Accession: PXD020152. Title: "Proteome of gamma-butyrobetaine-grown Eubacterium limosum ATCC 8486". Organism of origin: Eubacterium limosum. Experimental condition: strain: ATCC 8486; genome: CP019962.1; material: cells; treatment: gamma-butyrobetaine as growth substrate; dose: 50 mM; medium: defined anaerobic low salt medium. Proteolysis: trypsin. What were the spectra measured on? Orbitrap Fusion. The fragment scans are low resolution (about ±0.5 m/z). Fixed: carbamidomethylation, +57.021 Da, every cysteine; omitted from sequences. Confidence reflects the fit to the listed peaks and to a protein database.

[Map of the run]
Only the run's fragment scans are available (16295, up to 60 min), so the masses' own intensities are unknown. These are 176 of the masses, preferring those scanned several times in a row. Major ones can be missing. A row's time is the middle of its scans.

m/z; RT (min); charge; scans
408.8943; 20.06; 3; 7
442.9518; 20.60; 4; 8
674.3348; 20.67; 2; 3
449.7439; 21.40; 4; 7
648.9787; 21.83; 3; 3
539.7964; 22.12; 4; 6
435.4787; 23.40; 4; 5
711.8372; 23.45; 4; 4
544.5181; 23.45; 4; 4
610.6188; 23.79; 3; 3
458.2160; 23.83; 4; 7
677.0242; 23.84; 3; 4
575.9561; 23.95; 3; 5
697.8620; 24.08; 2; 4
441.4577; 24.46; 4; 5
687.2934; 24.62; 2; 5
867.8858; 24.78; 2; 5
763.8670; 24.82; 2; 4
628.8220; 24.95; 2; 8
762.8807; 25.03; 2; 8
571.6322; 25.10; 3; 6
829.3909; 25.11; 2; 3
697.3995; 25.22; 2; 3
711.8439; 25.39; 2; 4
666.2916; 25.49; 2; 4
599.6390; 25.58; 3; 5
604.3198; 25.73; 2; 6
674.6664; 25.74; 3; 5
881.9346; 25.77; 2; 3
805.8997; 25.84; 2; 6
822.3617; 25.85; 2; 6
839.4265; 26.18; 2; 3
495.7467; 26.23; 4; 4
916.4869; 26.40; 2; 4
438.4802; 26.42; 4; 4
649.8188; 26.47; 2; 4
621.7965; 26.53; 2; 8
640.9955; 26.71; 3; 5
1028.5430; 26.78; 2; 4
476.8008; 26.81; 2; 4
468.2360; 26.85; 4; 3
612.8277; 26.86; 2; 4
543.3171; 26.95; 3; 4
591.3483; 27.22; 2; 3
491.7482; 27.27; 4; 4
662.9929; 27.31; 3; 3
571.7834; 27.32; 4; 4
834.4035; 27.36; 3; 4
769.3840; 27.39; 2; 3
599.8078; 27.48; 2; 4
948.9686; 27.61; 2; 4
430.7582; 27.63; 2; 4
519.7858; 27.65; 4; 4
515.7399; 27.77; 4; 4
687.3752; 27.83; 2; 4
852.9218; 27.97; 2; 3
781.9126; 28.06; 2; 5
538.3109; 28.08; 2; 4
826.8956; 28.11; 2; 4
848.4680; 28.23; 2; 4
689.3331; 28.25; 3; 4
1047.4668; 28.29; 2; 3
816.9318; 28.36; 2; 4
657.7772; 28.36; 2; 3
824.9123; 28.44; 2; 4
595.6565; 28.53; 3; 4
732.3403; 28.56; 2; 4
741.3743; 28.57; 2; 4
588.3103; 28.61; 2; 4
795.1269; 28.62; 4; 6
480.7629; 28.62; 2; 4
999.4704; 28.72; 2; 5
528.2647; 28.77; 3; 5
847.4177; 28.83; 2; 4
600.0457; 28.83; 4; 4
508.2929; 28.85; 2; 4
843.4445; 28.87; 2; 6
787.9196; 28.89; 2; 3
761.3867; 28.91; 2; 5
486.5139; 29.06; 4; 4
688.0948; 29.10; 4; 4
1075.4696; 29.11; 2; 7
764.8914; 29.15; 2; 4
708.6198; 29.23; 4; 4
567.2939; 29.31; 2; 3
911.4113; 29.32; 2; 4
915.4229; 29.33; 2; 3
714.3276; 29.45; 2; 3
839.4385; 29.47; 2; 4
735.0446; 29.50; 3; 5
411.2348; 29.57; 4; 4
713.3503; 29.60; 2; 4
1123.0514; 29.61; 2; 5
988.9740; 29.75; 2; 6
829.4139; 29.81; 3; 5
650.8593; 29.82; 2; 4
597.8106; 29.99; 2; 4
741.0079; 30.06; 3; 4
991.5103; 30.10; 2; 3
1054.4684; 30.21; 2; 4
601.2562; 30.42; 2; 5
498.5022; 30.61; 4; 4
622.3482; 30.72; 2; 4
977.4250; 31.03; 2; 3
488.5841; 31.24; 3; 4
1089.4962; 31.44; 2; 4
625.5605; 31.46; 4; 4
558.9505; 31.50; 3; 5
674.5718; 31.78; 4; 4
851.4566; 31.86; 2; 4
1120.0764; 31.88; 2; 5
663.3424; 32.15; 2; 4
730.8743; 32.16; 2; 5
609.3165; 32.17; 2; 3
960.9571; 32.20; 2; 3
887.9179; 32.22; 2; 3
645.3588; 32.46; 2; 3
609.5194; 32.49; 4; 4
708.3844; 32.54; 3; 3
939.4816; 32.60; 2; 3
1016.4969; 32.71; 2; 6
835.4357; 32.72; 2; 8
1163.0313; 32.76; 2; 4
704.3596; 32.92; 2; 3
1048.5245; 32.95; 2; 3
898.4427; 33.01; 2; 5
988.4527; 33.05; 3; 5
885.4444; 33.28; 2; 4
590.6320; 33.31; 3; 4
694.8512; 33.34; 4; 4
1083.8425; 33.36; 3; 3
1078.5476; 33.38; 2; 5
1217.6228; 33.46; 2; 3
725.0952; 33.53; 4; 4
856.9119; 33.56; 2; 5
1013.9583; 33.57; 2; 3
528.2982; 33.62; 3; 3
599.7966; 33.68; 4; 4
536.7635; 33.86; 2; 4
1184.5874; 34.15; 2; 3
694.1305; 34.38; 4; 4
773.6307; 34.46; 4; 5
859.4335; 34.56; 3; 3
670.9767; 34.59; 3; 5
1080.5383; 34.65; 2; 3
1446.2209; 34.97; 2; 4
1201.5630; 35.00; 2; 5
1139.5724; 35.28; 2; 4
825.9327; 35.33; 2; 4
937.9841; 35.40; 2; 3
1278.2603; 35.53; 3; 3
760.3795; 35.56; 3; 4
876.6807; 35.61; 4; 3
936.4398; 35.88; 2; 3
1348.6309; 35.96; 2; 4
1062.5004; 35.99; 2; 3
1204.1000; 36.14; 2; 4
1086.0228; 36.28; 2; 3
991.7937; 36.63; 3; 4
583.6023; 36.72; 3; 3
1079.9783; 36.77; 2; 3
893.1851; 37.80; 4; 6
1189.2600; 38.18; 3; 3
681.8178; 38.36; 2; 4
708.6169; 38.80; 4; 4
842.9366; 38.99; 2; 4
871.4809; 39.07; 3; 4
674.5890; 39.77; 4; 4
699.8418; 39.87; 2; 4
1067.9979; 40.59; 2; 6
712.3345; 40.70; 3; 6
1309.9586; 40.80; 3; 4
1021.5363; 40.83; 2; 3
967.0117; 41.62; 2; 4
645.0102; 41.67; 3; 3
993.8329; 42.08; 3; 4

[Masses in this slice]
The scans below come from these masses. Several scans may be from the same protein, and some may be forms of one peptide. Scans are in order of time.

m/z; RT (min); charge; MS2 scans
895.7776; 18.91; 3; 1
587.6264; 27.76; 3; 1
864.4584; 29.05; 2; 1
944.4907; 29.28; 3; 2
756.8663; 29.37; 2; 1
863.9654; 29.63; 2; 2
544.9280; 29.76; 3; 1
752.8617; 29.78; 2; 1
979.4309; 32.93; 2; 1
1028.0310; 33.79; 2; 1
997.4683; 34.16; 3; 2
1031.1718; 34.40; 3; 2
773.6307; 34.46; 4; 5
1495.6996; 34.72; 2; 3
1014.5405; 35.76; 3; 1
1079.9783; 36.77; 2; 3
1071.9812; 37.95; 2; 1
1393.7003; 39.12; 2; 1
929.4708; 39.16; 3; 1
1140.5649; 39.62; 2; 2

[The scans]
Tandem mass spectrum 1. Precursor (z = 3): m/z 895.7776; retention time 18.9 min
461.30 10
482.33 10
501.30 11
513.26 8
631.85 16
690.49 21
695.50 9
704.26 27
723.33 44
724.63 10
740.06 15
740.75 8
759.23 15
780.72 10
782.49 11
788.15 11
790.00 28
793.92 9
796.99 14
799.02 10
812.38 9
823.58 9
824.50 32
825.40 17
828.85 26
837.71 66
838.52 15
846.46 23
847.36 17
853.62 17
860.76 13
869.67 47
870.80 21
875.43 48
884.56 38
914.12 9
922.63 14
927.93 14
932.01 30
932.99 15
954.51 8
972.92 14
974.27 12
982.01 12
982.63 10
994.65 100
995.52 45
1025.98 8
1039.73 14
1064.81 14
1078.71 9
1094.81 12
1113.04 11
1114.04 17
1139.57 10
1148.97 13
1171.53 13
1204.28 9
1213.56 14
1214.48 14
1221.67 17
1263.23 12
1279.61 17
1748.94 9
Leading candidate: EQHLWVAVDDNVATIGITDFAQDK
Assignment confidence: secure, 99%
Explained peaks: 461.30 [y4]; 482.33 [b8(2+)]; 704.26 [b12(2+)]; 723.33 [y6]; 790.00 [b14(2+)]; 824.50 [y7]; 825.40 [y7 M+1]; 837.71 [b15-H2O(2+)]; 846.46 [b15(2+) or b7-H2O]; 875.43 [b16(2+)]; 922.63 [b17-H2O(2+)]; 982.01 [b18(2+)]; 994.65 [y9]; 995.52 [y9 M+1]; 1039.73 [b19(2+)]; 1078.71 [b9]; 1113.04 [b20(2+)]; 1139.57 [b21-H2O(2+)]; 1148.97 [b21(2+)]; 1279.61 [y12]; 1748.94 [b16]

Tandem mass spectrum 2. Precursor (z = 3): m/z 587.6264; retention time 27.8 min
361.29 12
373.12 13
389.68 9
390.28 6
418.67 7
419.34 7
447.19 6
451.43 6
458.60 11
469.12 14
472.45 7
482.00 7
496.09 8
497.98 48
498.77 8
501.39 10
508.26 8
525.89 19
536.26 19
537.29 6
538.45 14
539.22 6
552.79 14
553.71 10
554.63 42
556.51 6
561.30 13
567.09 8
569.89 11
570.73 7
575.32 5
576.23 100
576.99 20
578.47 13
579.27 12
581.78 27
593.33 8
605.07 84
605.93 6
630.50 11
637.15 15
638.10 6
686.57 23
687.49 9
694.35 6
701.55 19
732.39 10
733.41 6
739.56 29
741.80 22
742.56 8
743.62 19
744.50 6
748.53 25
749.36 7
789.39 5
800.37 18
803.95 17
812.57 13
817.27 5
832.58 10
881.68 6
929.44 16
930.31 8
Leading candidate: HQNASFDEMAEIIKK
Assignment confidence: secure, 99%
Explained peaks: 451.43 [b4]; 501.39 [y4]; 538.45 [b5]; 581.78 [p-H2O(3+)]; 630.50 [y5]; 701.55 [y6]; 748.53 [y13(2+)]; 800.37 [b7]; 812.57 [y14(2+)]; 832.58 [y7]; 929.44 [b8]; 930.31 [b8 M+1]

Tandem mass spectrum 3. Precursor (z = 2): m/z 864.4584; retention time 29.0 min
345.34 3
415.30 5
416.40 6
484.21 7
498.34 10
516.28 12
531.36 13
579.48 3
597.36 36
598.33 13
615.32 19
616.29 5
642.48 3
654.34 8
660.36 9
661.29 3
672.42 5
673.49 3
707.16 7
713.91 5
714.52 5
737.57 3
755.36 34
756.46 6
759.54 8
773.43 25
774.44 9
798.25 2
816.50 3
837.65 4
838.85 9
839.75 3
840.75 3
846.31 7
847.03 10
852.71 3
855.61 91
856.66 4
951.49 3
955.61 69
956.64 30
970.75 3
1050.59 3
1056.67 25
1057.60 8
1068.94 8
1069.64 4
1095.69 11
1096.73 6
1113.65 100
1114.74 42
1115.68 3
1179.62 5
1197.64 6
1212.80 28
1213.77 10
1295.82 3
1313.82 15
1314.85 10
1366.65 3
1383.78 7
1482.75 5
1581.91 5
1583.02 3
Leading candidate: DGELTVGTPVVEN[Deamidated]AVVK
Assignment confidence: secure, 98%
Explained peaks: 345.34 [y3]; 415.30 [b4]; 416.40 [y4]; 498.34 [b5-H2O]; 516.28 [b5]; 531.36 [y5]; 597.36 [b6-H2O]; 598.33 [b6-H2O M+1]; 615.32 [b6]; 616.29 [b6 M+1]; 642.48 [y6-H2O]; 654.34 [b7-H2O]; 660.36 [y6]; 661.29 [y6 M+1]; 672.42 [b7]; 673.49 [b7 M+1]; 713.91 [y14(2+)]; 755.36 [b8-H2O]; 756.46 [b8-H2O M+1]; 759.54 [y7]; 773.43 [b8]; 774.44 [b8 M+1]; 855.61 [p-H2O(2+)]; 951.49 [b10-H2O]; 955.61 [y9]; 956.64 [y9 M+1]; 1050.59 [b11-H2O]; 1056.67 [y10]; 1057.60 [y10 M+1]; 1095.69 [y11-H2O]; 1113.65 [y11]; 1114.74 [y11 M+1]; 1179.62 [b12-H2O]; 1197.64 [b12]; 1212.80 [y12]; 1213.77 [y12 M+1]; 1295.82 [y13-H2O]; 1313.82 [y13]; 1314.85 [y13 M+1]; 1366.65 [b14-NH3]; 1383.78 [b14]; 1482.75 [b15]; 1581.91 [b16]; 1583.02 [b16 M+1]

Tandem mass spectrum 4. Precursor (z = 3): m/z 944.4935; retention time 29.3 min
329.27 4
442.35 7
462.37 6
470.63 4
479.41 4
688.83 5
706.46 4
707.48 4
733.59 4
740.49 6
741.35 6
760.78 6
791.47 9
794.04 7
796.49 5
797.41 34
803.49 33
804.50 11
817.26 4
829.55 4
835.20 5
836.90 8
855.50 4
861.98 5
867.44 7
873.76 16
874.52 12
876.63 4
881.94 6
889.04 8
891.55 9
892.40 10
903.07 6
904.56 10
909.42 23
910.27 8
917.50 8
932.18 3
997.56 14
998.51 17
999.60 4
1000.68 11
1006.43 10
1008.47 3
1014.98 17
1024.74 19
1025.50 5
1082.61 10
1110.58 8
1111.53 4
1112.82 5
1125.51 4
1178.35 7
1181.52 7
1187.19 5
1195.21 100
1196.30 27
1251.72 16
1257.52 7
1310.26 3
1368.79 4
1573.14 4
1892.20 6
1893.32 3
Leading candidate: unassigned

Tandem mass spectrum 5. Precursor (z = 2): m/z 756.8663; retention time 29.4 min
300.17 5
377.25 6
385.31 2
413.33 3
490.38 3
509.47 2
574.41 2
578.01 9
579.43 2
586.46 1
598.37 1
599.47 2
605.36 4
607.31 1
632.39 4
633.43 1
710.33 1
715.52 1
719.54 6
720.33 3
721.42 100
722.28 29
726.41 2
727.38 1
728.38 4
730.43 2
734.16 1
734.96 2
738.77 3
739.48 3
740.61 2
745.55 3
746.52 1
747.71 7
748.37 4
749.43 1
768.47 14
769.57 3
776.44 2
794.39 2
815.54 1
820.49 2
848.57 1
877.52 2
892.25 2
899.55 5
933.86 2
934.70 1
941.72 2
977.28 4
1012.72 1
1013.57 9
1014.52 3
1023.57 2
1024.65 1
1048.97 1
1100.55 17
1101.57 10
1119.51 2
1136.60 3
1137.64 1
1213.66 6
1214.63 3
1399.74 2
Leading candidate: IGEISNMYDITEK
Assignment confidence: favoured, 80%
Alternatives: LGEISNMYDITEK (outside chance, 20%)
Mass alone cannot separate the I and L versions.
Explained peaks (best match): 300.17 [b3]; 377.25 [y3]; 413.33 [b4]; 490.38 [y4]; 605.36 [y5]; 728.38 [b7-NH3]; 745.55 [b7]; 746.52 [b7 M+1]; 768.47 [y6]; 769.57 [y6 M+1]; 899.55 [y7]; 1013.57 [y8]; 1014.52 [y8 M+1]; 1023.57 [b9]; 1024.65 [b9 M+1]; 1100.55 [y9]; 1101.57 [y9 M+1]; 1136.60 [b10]; 1137.64 [b10 M+1]; 1213.66 [y10]; 1214.63 [y10 M+1]

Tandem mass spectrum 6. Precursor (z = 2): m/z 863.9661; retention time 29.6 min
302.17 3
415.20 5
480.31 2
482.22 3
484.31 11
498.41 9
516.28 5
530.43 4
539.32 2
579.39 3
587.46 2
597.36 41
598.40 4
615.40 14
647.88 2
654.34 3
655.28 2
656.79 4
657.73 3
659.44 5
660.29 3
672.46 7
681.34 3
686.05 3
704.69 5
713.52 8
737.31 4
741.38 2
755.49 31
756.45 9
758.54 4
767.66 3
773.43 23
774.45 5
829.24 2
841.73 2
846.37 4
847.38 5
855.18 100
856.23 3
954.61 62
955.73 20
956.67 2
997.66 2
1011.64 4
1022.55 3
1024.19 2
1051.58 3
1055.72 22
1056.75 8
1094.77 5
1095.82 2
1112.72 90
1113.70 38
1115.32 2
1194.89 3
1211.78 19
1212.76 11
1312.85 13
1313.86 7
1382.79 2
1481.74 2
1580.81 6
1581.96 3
Relative to scan 3, the neutral mass is about 0.98 Da lighter. Recurring here: scan 3's b4, b5, b6, b7, b8 and y14(2+).
Leading candidate: DGELTVGTPVVENAVVK
Assignment confidence: secure, 99%
Explained peaks: 302.17 [b3]; 415.20 [b4]; 498.41 [b5-H2O]; 516.28 [b5]; 530.43 [y5]; 587.46 [a6]; 597.36 [b6-H2O]; 598.40 [b6-H2O M+1]; 615.40 [b6]; 654.34 [b7-H2O]; 659.44 [y6]; 660.29 [y6 M+1]; 672.46 [b7]; 713.52 [y14(2+)]; 755.49 [b8-H2O]; 756.45 [b8-H2O M+1]; 758.54 [y7]; 773.43 [b8]; 774.45 [b8 M+1]; 855.18 [p-H2O(2+)]; 954.61 [y9]; 955.73 [y9 M+1]; 1051.58 [b11-NH3]; 1055.72 [y10]; 1056.75 [y10 M+1]; 1094.77 [y11-H2O]; 1112.72 [y11]; 1113.70 [y11 M+1]; 1211.78 [y12]; 1212.76 [y12 M+1]; 1312.85 [y13]; 1313.86 [y13 M+1]; 1382.79 [b14]; 1481.74 [b15]; 1580.81 [b16]; 1581.96 [b16 M+1]

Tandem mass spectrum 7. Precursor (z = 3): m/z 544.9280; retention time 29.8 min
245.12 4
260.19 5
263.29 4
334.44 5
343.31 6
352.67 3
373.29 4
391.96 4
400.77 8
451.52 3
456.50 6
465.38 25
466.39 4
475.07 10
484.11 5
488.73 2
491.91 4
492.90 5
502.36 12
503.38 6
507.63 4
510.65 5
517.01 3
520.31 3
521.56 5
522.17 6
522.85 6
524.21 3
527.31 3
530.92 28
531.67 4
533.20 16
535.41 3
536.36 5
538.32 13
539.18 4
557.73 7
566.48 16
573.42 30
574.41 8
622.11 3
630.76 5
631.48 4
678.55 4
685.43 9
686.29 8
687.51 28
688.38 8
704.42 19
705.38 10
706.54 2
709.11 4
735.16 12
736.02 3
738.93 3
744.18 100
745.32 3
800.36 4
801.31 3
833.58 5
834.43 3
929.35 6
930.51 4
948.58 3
Relative to scan 2, the neutral mass is about 128.10 Da lighter. The peaks in common include scan 2's b5, b7 and b8. Shifted by that mass: scan 2's y4 to 373.29 (y3 here), y5 to 502.36 (y4 here), y6 to 573.42 (y5 here), y7 to 704.42 (y6 here).
Leading candidate: HQNASFDEMAEIIK
Assignment confidence: secure, 99%
Explained peaks: 260.19 [y2]; 373.29 [y3]; 400.77 [b7(2+)]; 465.38 [b8(2+)]; 475.07 [y8(2+)]; 502.36 [y4]; 520.31 [b5-H2O]; 530.92 [b9(2+)]; 538.32 [b5]; 539.18 [b5 M+1]; 566.48 [b10(2+)]; 573.42 [y5]; 574.41 [y5 M+1]; 630.76 [b11(2+)]; 685.43 [b6]; 687.51 [b12(2+)]; 704.42 [y6]; 705.38 [y6 M+1]; 735.16 [b13-H2O(2+)]; 744.18 [b13(2+)]; 800.36 [b7]; 801.31 [b7 M+1]; 833.58 [y7]; 834.43 [y7 M+1]; 929.35 [b8]; 948.58 [y8]

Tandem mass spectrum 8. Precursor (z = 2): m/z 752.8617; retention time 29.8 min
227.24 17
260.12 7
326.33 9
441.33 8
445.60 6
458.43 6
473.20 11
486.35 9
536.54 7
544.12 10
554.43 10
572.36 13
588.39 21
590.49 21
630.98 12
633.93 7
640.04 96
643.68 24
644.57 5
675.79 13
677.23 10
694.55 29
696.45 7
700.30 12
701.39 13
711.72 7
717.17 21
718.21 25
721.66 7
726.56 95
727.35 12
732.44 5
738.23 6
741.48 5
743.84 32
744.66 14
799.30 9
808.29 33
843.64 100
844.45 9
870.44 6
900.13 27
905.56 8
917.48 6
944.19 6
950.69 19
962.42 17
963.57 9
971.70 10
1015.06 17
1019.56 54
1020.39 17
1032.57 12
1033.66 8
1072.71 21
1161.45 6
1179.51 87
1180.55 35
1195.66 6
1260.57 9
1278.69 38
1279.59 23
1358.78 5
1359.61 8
Leading candidate: ILVCGTCLDYYK
Assignment confidence: secure, 99%
Explained peaks: 227.24 [b2]; 326.33 [b3]; 458.43 [a4]; 473.20 [y3]; 486.35 [b4]; 588.39 [y4]; 590.49 [y9(2+)]; 630.98 [y10-H2O(2+)]; 640.04 [y10(2+)]; 696.45 [y11(2+)]; 701.39 [y5]; 743.84 [p-H2O(2+)]; 917.48 [b8]; 962.42 [y7]; 963.57 [y7 M+1]; 1019.56 [y8]; 1020.39 [y8 M+1]; 1032.57 [b9]; 1033.66 [b9 M+1]; 1161.45 [y9-H2O]; 1179.51 [y9]; 1180.55 [y9 M+1]; 1195.66 [b10]; 1260.57 [y10-H2O]; 1278.69 [y10]; 1279.59 [y10 M+1]; 1358.78 [b11]

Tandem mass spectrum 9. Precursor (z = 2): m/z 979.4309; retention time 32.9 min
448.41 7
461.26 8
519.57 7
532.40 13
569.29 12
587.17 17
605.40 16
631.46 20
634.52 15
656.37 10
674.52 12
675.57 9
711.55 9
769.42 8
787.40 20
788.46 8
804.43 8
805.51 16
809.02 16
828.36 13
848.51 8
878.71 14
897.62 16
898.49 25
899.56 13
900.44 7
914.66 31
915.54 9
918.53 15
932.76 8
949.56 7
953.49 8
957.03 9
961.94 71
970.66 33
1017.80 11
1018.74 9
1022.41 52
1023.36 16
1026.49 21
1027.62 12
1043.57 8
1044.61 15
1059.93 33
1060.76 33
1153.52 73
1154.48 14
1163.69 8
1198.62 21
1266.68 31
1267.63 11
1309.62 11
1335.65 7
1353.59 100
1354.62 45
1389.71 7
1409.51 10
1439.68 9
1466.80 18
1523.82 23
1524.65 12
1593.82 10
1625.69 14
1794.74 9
Leading candidate: TTTMGISLMDCIDADGEK
Assignment confidence: secure, 99%
Explained peaks: 448.41 [y4]; 519.57 [y5]; 605.40 [b6]; 634.52 [y6]; 674.52 [b7-H2O]; 787.40 [b8-H2O]; 788.46 [b8-H2O M+1]; 805.51 [b8]; 878.71 [y16(2+)]; 918.53 [b9-H2O]; 970.66 [p-H2O(2+)]; 1022.41 [y9]; 1023.36 [y9 M+1]; 1153.52 [y10]; 1154.48 [y10 M+1]; 1266.68 [y11]; 1267.63 [y11 M+1]; 1335.65 [y12-H2O]; 1353.59 [y12]; 1354.62 [y12 M+1]; 1439.68 [b13]; 1466.80 [y13]; 1523.82 [y14]; 1524.65 [y14 M+1]; 1625.69 [b15]

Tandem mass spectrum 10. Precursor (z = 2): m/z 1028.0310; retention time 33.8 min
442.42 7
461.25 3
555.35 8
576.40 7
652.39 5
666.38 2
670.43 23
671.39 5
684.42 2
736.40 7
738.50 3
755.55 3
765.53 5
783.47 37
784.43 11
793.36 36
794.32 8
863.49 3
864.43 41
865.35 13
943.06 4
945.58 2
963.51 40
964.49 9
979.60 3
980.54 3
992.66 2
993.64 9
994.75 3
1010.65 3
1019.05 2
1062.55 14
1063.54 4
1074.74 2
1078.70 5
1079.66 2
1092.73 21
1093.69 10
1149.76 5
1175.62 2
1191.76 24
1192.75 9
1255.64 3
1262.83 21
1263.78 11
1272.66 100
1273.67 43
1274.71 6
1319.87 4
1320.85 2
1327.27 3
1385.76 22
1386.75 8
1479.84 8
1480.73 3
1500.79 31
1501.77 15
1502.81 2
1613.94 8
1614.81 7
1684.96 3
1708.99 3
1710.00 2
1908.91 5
Leading candidate: unidentified

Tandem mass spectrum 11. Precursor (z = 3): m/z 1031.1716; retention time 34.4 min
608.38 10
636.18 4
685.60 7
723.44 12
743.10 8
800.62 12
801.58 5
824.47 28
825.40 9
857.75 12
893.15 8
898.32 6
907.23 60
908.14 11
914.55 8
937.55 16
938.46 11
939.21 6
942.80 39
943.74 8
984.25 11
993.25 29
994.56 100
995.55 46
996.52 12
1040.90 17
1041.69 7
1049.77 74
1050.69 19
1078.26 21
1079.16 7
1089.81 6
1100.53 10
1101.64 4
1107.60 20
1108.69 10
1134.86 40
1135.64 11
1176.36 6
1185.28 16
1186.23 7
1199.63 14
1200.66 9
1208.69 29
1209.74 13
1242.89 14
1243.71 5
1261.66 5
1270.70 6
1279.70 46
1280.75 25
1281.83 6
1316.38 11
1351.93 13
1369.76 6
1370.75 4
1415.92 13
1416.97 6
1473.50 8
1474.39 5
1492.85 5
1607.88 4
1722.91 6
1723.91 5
Compared with scan 1, this peptide measures about 406.18 Da heavier. The peaks in common include scan 1's y6, y7, y9 and y12. Moved by the same mass, divided by the ion's charge: scan 1's b8(2+) to 685.60 (b11(2+) here), b12(2+) to 907.23 (b15(2+) here), b14(2+) to 993.25 (b17(2+) here), b16(2+) to 1078.26 (b19(2+) here), b18(2+) to 1185.28 (b21(2+) here).
Leading candidate: YDKEQHLWVAVDDNVATIGITDFAQDK
Assignment confidence: secure, 99%
Explained peaks: 608.38 [y5]; 685.60 [b11(2+)]; 723.44 [y6]; 743.10 [b12(2+)]; 800.62 [b13(2+)]; 824.47 [y7]; 825.40 [y7 M+1]; 857.75 [b14(2+)]; 907.23 [b15(2+)]; 914.55 [b7]; 937.55 [y8]; 938.46 [y8 M+1]; 942.80 [b16(2+)]; 984.25 [b17-H2O(2+)]; 993.25 [b17(2+)]; 994.56 [y9]; 995.55 [y9 M+1]; 1049.77 [b18(2+)]; 1078.26 [b19(2+)]; 1100.53 [b8]; 1101.64 [b8 M+1]; 1107.60 [y10]; 1108.69 [y10 M+1]; 1134.86 [b20(2+)]; 1185.28 [b21(2+)]; 1199.63 [b9]; 1200.66 [b9 M+1]; 1208.69 [y11]; 1209.74 [y11 M+1]; 1242.89 [b22(2+)]; 1261.66 [y12-H2O]; 1270.70 [b10]; 1279.70 [y12]; 1280.75 [y12 M+1]; 1316.38 [b23(2+)]; 1351.93 [b24(2+)]; 1369.76 [b11]; 1370.75 [b11 M+1]; 1415.92 [b25(2+)]; 1473.50 [b26(2+)]; 1492.85 [y14]; 1607.88 [y15]; 1722.91 [y16]; 1723.91 [y16 M+1]

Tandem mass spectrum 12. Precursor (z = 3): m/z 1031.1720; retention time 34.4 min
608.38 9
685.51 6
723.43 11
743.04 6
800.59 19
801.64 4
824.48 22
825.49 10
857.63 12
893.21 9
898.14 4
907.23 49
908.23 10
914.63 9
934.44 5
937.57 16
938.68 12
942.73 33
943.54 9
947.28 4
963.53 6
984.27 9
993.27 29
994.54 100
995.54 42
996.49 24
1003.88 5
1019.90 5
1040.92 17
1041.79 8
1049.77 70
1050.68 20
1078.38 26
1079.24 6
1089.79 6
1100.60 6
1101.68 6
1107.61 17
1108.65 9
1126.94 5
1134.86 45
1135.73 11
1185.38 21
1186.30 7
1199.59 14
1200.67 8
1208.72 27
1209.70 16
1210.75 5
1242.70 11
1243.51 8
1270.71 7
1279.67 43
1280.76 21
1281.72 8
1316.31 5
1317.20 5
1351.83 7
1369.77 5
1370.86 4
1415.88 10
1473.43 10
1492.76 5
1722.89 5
The same precursor as scan 11 and at about the same time. Recurring here: that scan's y7, y8, y9, y10, y11, y12, y14 and y16.
Leading candidate: YDKEQHLWVAVDDNVATIGITDFAQDK
Assignment confidence: secure, 99%
Explained peaks: 608.38 [y5]; 685.51 [b11(2+)]; 723.43 [y6]; 743.04 [b12(2+)]; 800.59 [b13(2+)]; 824.48 [y7]; 825.49 [y7 M+1]; 857.63 [b14(2+)]; 898.14 [b15-H2O(2+)]; 907.23 [b15(2+)]; 914.63 [b7]; 937.57 [y8]; 938.68 [y8 M+1]; 942.73 [b16(2+)]; 947.28 [y18(2+)]; 984.27 [b17-H2O(2+)]; 993.27 [b17(2+)]; 994.54 [y9]; 995.54 [y9 M+1]; 1049.77 [b18(2+)]; 1078.38 [b19(2+)]; 1089.79 [y20(2+)]; 1100.60 [b8]; 1107.61 [y10]; 1108.65 [y10 M+1]; 1134.86 [b20(2+)]; 1185.38 [b21(2+)]; 1199.59 [b9]; 1200.67 [b9 M+1]; 1208.72 [y11]; 1209.70 [y11 M+1]; 1242.70 [b22(2+) or a10]; 1270.71 [b10]; 1279.67 [y12]; 1280.76 [y12 M+1]; 1316.31 [b23(2+)]; 1369.77 [b11]; 1370.86 [b11 M+1]; 1415.88 [b25(2+)]; 1473.43 [b26(2+)]; 1492.76 [y14]; 1722.89 [y16]

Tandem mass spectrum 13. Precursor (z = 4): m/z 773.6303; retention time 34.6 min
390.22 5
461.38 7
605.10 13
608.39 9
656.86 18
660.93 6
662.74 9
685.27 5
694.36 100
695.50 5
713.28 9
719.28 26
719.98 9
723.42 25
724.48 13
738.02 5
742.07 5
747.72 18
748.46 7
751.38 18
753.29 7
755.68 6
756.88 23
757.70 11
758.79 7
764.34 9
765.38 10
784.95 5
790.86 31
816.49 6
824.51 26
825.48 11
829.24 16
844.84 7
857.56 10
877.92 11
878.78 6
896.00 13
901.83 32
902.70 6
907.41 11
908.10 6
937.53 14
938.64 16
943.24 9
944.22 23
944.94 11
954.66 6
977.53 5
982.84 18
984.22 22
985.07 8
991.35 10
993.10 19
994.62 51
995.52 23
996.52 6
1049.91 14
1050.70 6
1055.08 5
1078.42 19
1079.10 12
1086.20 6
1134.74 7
The same neutral mass as scan 11, at another charge and at about the same time. Shared peaks include scan 11's b18(2+), b19(2+), b20(2+), y5, y6, y7, y8 and y9.
Leading candidate: YDKEQHLWVAVDDNVATIGITDFAQDK
Assignment confidence: secure, 99%
Explained peaks: 461.38 [y4]; 605.10 [y11(2+) or b15(3+)]; 608.39 [y5]; 662.74 [b17(3+)]; 719.28 [b19(3+)]; 723.42 [y6]; 724.48 [y6 M+1]; 738.02 [y14-H2O(2+)]; 790.86 [b21(3+)]; 824.51 [y7]; 825.48 [y7 M+1]; 857.56 [b14(2+)]; 901.83 [b24(3+)]; 907.41 [b15(2+)]; 937.53 [y8]; 977.53 [y9-NH3]; 982.84 [b26(3+)]; 984.22 [b17-H2O(2+)]; 993.10 [b17(2+)]; 994.62 [y9]; 995.52 [y9 M+1]; 1049.91 [b18(2+)]; 1078.42 [b19(2+)]; 1134.74 [b20(2+)]

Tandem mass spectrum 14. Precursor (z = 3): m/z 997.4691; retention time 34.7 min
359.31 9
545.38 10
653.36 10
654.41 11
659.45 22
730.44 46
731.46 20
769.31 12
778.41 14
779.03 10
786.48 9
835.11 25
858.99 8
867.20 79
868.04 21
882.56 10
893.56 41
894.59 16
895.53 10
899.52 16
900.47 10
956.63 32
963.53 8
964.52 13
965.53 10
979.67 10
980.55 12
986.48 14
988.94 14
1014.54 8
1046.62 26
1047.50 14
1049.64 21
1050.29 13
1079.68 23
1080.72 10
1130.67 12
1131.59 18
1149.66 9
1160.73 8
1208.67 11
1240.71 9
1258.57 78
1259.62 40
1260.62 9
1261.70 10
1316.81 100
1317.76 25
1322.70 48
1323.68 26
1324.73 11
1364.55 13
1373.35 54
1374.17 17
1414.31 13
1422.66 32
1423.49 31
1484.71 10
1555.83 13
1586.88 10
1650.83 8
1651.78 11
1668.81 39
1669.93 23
Leading candidate: VLESNQDLDDEPEAINEDAYANWIVK
Assignment confidence: secure, 99%
Explained peaks: 359.31 [y3]; 545.38 [y4]; 653.36 [b6-H2O]; 654.41 [b6-NH3]; 659.45 [y5]; 730.44 [y6]; 731.46 [y6 M+1]; 769.31 [b7-NH3 or b14-H2O(2+)]; 778.41 [b14(2+)]; 786.48 [b7]; 835.11 [b15(2+)]; 867.20 [y15(2+)]; 893.56 [y7]; 894.59 [y7 M+1]; 899.52 [b8]; 900.47 [b8 M+1]; 956.63 [b17(2+)]; 964.52 [y8]; 965.53 [y8 M+1]; 988.94 [y17(2+)]; 1014.54 [b9]; 1046.62 [y18(2+)]; 1049.64 [b19(2+)]; 1079.68 [y9]; 1080.72 [y9 M+1]; 1160.73 [y20(2+)]; 1208.67 [y10]; 1258.57 [b11]; 1259.62 [b11 M+1]; 1316.81 [b23(2+)]; 1322.70 [y11]; 1323.68 [y11 M+1]; 1373.35 [b24(2+)]; 1422.66 [b25(2+)]; 1484.71 [b13]; 1555.83 [b14]; 1650.83 [b15-H2O]; 1651.78 [b15-NH3]; 1668.81 [b15]; 1669.93 [b15 M+1]

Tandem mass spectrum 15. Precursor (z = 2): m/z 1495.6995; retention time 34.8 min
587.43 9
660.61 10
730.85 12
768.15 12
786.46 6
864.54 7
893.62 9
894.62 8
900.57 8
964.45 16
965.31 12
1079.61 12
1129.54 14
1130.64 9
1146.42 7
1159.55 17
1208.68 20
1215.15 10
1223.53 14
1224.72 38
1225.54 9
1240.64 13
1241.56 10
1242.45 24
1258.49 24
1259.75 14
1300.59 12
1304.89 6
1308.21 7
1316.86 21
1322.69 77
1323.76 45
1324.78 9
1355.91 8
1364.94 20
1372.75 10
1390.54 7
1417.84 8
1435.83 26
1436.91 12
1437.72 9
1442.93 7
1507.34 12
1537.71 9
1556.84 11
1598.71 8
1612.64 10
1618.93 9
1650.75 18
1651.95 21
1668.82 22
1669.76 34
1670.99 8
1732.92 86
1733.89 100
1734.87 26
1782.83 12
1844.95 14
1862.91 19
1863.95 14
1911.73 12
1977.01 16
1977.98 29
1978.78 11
The same neutral mass as scan 14, in a different charge state and at about the same time. Shared peaks include that scan's b7, b11, b15, y7, y8, y9, y10 and y11.
Leading candidate: VLESNQDLDDEPEAINEDAYANWIVK
Assignment confidence: secure, 99%
Explained peaks: 786.46 [b7]; 893.62 [y7]; 964.45 [y8]; 965.31 [y8 M+1]; 1079.61 [y9]; 1129.54 [b10]; 1130.64 [b10 M+1]; 1208.68 [y10]; 1224.72 [y21(2+)]; 1240.64 [b11-H2O]; 1258.49 [b11]; 1322.69 [y11]; 1323.76 [y11 M+1]; 1417.84 [y12-H2O]; 1435.83 [y12]; 1436.91 [y12 M+1]; 1537.71 [b14-H2O]; 1618.93 [y14-NH3]; 1650.75 [b15-H2O]; 1668.82 [b15]; 1732.92 [y15]; 1733.89 [y15 M+1]; 1782.83 [b16]; 1844.95 [y16-NH3]; 1977.01 [y17]

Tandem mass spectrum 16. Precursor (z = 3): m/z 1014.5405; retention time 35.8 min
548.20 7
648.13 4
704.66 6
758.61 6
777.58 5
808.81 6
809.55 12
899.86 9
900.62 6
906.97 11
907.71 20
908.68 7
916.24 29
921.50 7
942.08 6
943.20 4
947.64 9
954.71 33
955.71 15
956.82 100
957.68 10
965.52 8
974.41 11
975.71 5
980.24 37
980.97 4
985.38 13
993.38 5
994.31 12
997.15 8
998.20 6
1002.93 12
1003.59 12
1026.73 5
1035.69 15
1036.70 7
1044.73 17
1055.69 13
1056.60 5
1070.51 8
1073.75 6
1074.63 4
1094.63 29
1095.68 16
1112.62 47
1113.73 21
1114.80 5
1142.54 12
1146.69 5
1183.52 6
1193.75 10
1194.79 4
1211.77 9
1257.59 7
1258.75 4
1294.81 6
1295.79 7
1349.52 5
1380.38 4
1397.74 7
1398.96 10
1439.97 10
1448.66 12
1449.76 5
Compared with scan 6, this peptide measures about 1314.68 Da heavier. Recurring here: scan 6's y7, y9, y10, y11 and y12.
Leading candidate: DIAFDEVLAVNKDGELTVGTPVVENAVVK
Assignment confidence: probable, 90%
Explained peaks: 758.61 [y7]; 906.97 [b17-H2O(2+)]; 916.24 [b17(2+)]; 954.71 [y9]; 955.71 [y9 M+1]; 956.82 [b18-H2O(2+)]; 965.52 [b18(2+)]; 974.41 [b9]; 985.38 [y19(2+) or b19-H2O(2+)]; 994.31 [b19(2+)]; 1035.69 [b20-H2O(2+)]; 1044.73 [b20(2+)]; 1055.69 [y10]; 1056.60 [y10 M+1]; 1073.75 [b10]; 1074.63 [b10 M+1]; 1094.63 [y11-H2O]; 1095.68 [y11-H2O M+1]; 1112.62 [y11]; 1113.73 [y11 M+1]; 1142.54 [b22(2+)]; 1193.75 [y12-H2O]; 1211.77 [y12]; 1294.81 [y13-H2O]; 1295.79 [y13-NH3]; 1398.96 [b27(2+)]; 1448.66 [b28(2+)]

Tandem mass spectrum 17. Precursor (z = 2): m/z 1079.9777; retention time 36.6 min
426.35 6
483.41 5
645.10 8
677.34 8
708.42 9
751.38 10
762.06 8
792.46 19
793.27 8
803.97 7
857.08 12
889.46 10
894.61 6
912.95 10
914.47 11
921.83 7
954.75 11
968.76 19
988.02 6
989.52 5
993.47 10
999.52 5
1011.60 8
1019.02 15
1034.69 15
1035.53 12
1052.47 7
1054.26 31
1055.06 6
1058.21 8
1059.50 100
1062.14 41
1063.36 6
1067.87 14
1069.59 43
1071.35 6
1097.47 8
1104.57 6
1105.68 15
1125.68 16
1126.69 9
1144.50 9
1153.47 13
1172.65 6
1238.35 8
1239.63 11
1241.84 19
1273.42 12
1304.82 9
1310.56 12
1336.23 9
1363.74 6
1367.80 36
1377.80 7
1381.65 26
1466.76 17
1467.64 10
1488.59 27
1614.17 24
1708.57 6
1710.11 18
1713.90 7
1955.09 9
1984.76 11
Leading candidate: M[Oxidation]GDILFVELADEDDEFER
Assignment confidence: secure, 99%
Explained peaks: 677.34 [y5-H2O]; 792.46 [b7]; 793.27 [b7 M+1]; 1034.69 [b9]; 1035.53 [b9 M+1]; 1054.26 [y8]; 1055.06 [y8 M+1]; 1071.35 [p-H2O(2+)]; 1105.68 [b10]; 1125.68 [y9]; 1126.69 [y9 M+1]; 1367.80 [y11]; 1466.76 [y12]; 1467.64 [y12 M+1]; 1955.09 [y16]; 1984.76 [b17]

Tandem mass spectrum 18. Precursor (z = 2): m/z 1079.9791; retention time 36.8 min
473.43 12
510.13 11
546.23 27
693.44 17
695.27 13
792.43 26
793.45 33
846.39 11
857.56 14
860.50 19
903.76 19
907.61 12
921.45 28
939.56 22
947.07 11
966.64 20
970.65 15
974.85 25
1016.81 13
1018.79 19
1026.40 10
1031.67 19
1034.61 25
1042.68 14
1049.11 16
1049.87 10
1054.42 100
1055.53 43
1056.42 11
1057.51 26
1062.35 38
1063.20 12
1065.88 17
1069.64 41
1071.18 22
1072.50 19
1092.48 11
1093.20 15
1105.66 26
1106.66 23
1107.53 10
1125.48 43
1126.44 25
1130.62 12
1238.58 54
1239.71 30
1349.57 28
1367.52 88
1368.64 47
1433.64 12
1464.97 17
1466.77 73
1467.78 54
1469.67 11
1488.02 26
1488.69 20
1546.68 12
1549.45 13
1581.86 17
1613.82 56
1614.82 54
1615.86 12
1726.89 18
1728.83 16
Same precursor as scan 17 and at about the same time. The peaks in common include scan 17's b7, b9, b10, y8, y9, y11 and y12.
Leading candidate: M[Oxidation]GDILFVELADEDDEFER
Assignment confidence: secure, 99%
Explained peaks: 546.23 [b5]; 693.44 [b6]; 695.27 [y5]; 792.43 [b7]; 921.45 [b8]; 939.56 [y7]; 1034.61 [b9]; 1054.42 [y8]; 1055.53 [y8 M+1]; 1071.18 [p-H2O(2+)]; 1105.66 [b10]; 1106.66 [b10 M+1]; 1125.48 [y9]; 1126.44 [y9 M+1]; 1238.58 [y10]; 1239.71 [y10 M+1]; 1349.57 [b12]; 1367.52 [y11]; 1368.64 [y11 M+1]; 1466.77 [y12]; 1467.78 [y12 M+1]; 1613.82 [y13]; 1614.82 [y13 M+1]; 1726.89 [y14]

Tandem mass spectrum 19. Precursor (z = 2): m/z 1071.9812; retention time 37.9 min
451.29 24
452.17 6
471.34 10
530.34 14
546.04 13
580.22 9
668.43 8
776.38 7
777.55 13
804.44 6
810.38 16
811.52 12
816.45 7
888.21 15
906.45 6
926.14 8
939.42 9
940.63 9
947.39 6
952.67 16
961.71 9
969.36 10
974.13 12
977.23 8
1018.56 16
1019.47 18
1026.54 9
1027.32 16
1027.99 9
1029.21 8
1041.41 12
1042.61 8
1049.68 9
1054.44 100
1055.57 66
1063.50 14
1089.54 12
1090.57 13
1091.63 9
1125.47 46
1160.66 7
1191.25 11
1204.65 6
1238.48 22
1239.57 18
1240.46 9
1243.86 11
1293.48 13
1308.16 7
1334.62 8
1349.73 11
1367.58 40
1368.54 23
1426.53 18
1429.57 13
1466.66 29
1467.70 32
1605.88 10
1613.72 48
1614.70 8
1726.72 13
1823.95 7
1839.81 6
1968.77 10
Relative to scan 17, the neutral mass is about 15.99 Da lighter. The peaks in common include scan 17's y8, y9, y11 and y12. Shifted by that mass: that scan's b7 to 776.38, b9 to 1018.56, b10 to 1089.54, b17 to 1968.77.
Leading candidate: MGDILFVELADEDDEFER
Assignment confidence: secure, 99%
Explained peaks: 451.29 [y3]; 452.17 [y3 M+1]; 530.34 [b5]; 580.22 [y4]; 776.38 [b7]; 810.38 [y6]; 939.42 [y7]; 1018.56 [b9]; 1054.44 [y8]; 1055.57 [y8 M+1]; 1089.54 [b10]; 1125.47 [y9]; 1204.65 [b11]; 1238.48 [y10]; 1239.57 [y10 M+1]; 1367.58 [y11]; 1368.54 [y11 M+1]; 1466.66 [y12]; 1467.70 [y12 M+1]; 1613.72 [y13]; 1614.70 [y13 M+1]; 1726.72 [y14]; 1968.77 [b17]

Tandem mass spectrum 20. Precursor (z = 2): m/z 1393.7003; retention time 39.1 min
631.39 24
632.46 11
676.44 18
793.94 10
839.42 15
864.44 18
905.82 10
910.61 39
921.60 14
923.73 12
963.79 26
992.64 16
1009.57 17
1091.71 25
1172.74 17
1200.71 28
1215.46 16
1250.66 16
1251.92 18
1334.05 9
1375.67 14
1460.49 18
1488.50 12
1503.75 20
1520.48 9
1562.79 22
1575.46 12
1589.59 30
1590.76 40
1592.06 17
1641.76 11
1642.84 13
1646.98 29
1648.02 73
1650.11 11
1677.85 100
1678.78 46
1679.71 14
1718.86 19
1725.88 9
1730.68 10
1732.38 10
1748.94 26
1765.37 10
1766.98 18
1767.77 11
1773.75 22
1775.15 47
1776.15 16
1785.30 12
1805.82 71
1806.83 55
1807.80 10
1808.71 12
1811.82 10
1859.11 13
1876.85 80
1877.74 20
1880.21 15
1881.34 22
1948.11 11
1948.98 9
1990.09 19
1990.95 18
Leading candidate: VSVTPISLIAGASSDTDYVAYAETLDK
Assignment confidence: secure, 99%
Explained peaks: 676.44 [y6]; 839.42 [y7]; 910.61 [y8 or b9]; 963.79 [b10-H2O]; 992.64 [y9-NH3]; 1009.57 [y9]; 1091.71 [b12-H2O]; 1172.74 [y10]; 1200.71 [y23(2+)]; 1503.75 [y13]; 1590.76 [y14]; 1677.85 [y15]; 1678.78 [y15 M+1]; 1748.94 [y16]; 1805.82 [y17]; 1806.83 [y17 M+1]; 1876.85 [y18]; 1877.74 [y18 M+1]; 1948.11 [b20]; 1948.98 [b20 M+1]; 1990.09 [y19]; 1990.95 [y19 M+1]

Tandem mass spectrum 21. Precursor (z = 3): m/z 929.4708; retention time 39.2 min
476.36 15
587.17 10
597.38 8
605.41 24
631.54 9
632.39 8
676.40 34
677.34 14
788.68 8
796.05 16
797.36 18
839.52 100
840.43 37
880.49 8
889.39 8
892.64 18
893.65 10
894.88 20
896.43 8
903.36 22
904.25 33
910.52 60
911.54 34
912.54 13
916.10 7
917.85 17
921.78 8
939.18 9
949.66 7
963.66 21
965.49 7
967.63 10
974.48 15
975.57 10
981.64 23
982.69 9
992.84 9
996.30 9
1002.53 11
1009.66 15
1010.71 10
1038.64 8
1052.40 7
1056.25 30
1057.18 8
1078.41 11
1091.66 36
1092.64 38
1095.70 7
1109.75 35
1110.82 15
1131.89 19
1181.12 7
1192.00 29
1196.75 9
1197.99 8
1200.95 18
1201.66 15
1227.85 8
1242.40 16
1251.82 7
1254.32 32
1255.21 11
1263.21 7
The same neutral mass as scan 20, at another charge and at about the same time. Shared peaks include scan 20's y6, y9 and y23(2+).
Leading candidate: VSVTPISLIAGASSDTDYVAYAETLDK
Assignment confidence: secure, 99%
Explained peaks: 476.36 [y4]; 597.38 [b6]; 605.41 [y5]; 676.40 [y6]; 677.34 [y6 M+1]; 796.05 [y14(2+)]; 839.52 [y7 or y15(2+)]; 880.49 [b18-H2O(2+)]; 892.64 [b9-H2O]; 893.65 [b9-H2O M+1]; 903.36 [y17(2+)]; 910.52 [y8]; 911.54 [y8 M+1]; 939.18 [b19(2+) or y18(2+)]; 963.66 [b10-H2O]; 965.49 [b20-H2O(2+)]; 974.48 [b20(2+)]; 981.64 [b10]; 982.69 [b10 M+1]; 1009.66 [y9]; 1038.64 [b11]; 1052.40 [y20(2+)]; 1056.25 [b21(2+)]; 1091.66 [b22(2+) or b12-H2O]; 1095.70 [y21(2+)]; 1109.75 [b12]; 1110.82 [b12 M+1]; 1196.75 [b13]; 1200.95 [y23(2+)]; 1254.32 [b25-H2O(2+)]; 1263.21 [b25(2+)]

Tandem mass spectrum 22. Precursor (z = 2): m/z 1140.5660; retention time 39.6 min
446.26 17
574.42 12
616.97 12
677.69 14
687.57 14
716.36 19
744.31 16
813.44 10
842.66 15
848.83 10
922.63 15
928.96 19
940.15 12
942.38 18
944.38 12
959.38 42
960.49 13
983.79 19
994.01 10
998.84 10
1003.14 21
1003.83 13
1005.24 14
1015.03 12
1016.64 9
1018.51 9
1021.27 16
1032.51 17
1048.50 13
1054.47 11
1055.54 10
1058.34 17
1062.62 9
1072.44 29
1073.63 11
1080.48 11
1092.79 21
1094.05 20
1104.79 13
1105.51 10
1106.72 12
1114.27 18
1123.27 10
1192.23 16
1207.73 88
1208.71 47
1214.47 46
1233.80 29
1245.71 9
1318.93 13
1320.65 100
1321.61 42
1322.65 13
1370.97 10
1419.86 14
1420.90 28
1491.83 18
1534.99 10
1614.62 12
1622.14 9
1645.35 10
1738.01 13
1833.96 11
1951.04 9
Leading candidate: none found

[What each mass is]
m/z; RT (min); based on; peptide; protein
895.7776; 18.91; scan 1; EQHLWVAVDDNVATIGITDFAQDK; gcvH
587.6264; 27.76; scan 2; HQNASFDEMAEIIKK; UPF0210 protein B2M23_19310 (A0AAC9QXS4)
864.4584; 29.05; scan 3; DGELTVGTPVVEN[Deamidated]AVVK; rplU
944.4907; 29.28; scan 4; unknown; -
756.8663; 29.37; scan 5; IGEISNMYDITEK (I or L uncertain); Selenium metabolism protein (A0AAC9QXB4)
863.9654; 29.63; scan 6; DGELTVGTPVVENAVVK; rplU
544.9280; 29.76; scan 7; HQNASFDEMAEIIK; UPF0210 protein B2M23_19310 (A0AAC9QXS4)
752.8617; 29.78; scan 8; ILVCGTCLDYYK; Selenium metabolism protein (A0AAC9QXB4)
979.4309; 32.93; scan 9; TTTMGISLMDCIDADGEK; UPF0210 protein B2M23_19310 (A0AAC9QXS4)
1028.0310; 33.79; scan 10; unknown; -
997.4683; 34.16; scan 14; VLESNQDLDDEPEAINEDAYANWIVK; gcvH
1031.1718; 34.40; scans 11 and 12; YDKEQHLWVAVDDNVATIGITDFAQDK; gcvH
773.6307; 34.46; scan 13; YDKEQHLWVAVDDNVATIGITDFAQDK; gcvH
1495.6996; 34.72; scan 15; VLESNQDLDDEPEAINEDAYANWIVK; gcvH
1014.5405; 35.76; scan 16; DIAFDEVLAVNKDGELTVGTPVVENAVVK; rplU
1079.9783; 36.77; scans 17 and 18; M[Oxidation]GDILFVELADEDDEFER; gcvH
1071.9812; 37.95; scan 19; MGDILFVELADEDDEFER; gcvH
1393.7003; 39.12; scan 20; VSVTPISLIAGASSDTDYVAYAETLDK; UPF0210 protein B2M23_19310 (A0AAC9QXS4)
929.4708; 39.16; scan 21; VSVTPISLIAGASSDTDYVAYAETLDK; UPF0210 protein B2M23_19310 (A0AAC9QXS4)
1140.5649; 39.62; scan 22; unknown; -

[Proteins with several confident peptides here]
- Scans 1, 11, 12, 13, 14, 15, 17, 18 and 19: 4 peptides of Glycine cleavage system H protein (gcvH, A0AAC9QSN4). These scans cover residues 9-53 and 77-102 of its 126 residues.
- Scans 2, 7, 9, 20 and 21: 4 peptides of UPF0210 protein B2M23_19310 (B2M23_19310, A0AAC9QXS4). These scans cover residues 23-40, 76-102 and 231-245 of its 452 residues.
- Scans 3, 6 and 16: 2 peptides of Large ribosomal subunit protein bL21 (rplU, A0AAC9QWN6). These scans cover residues 33-61 of its 104 residues.
- Scans 5 and 8: 2 peptides of Selenium metabolism protein (B2M23_18795, A0AAC9QXB4). These scans cover residues 163-174 and 181-193 of its 203 residues.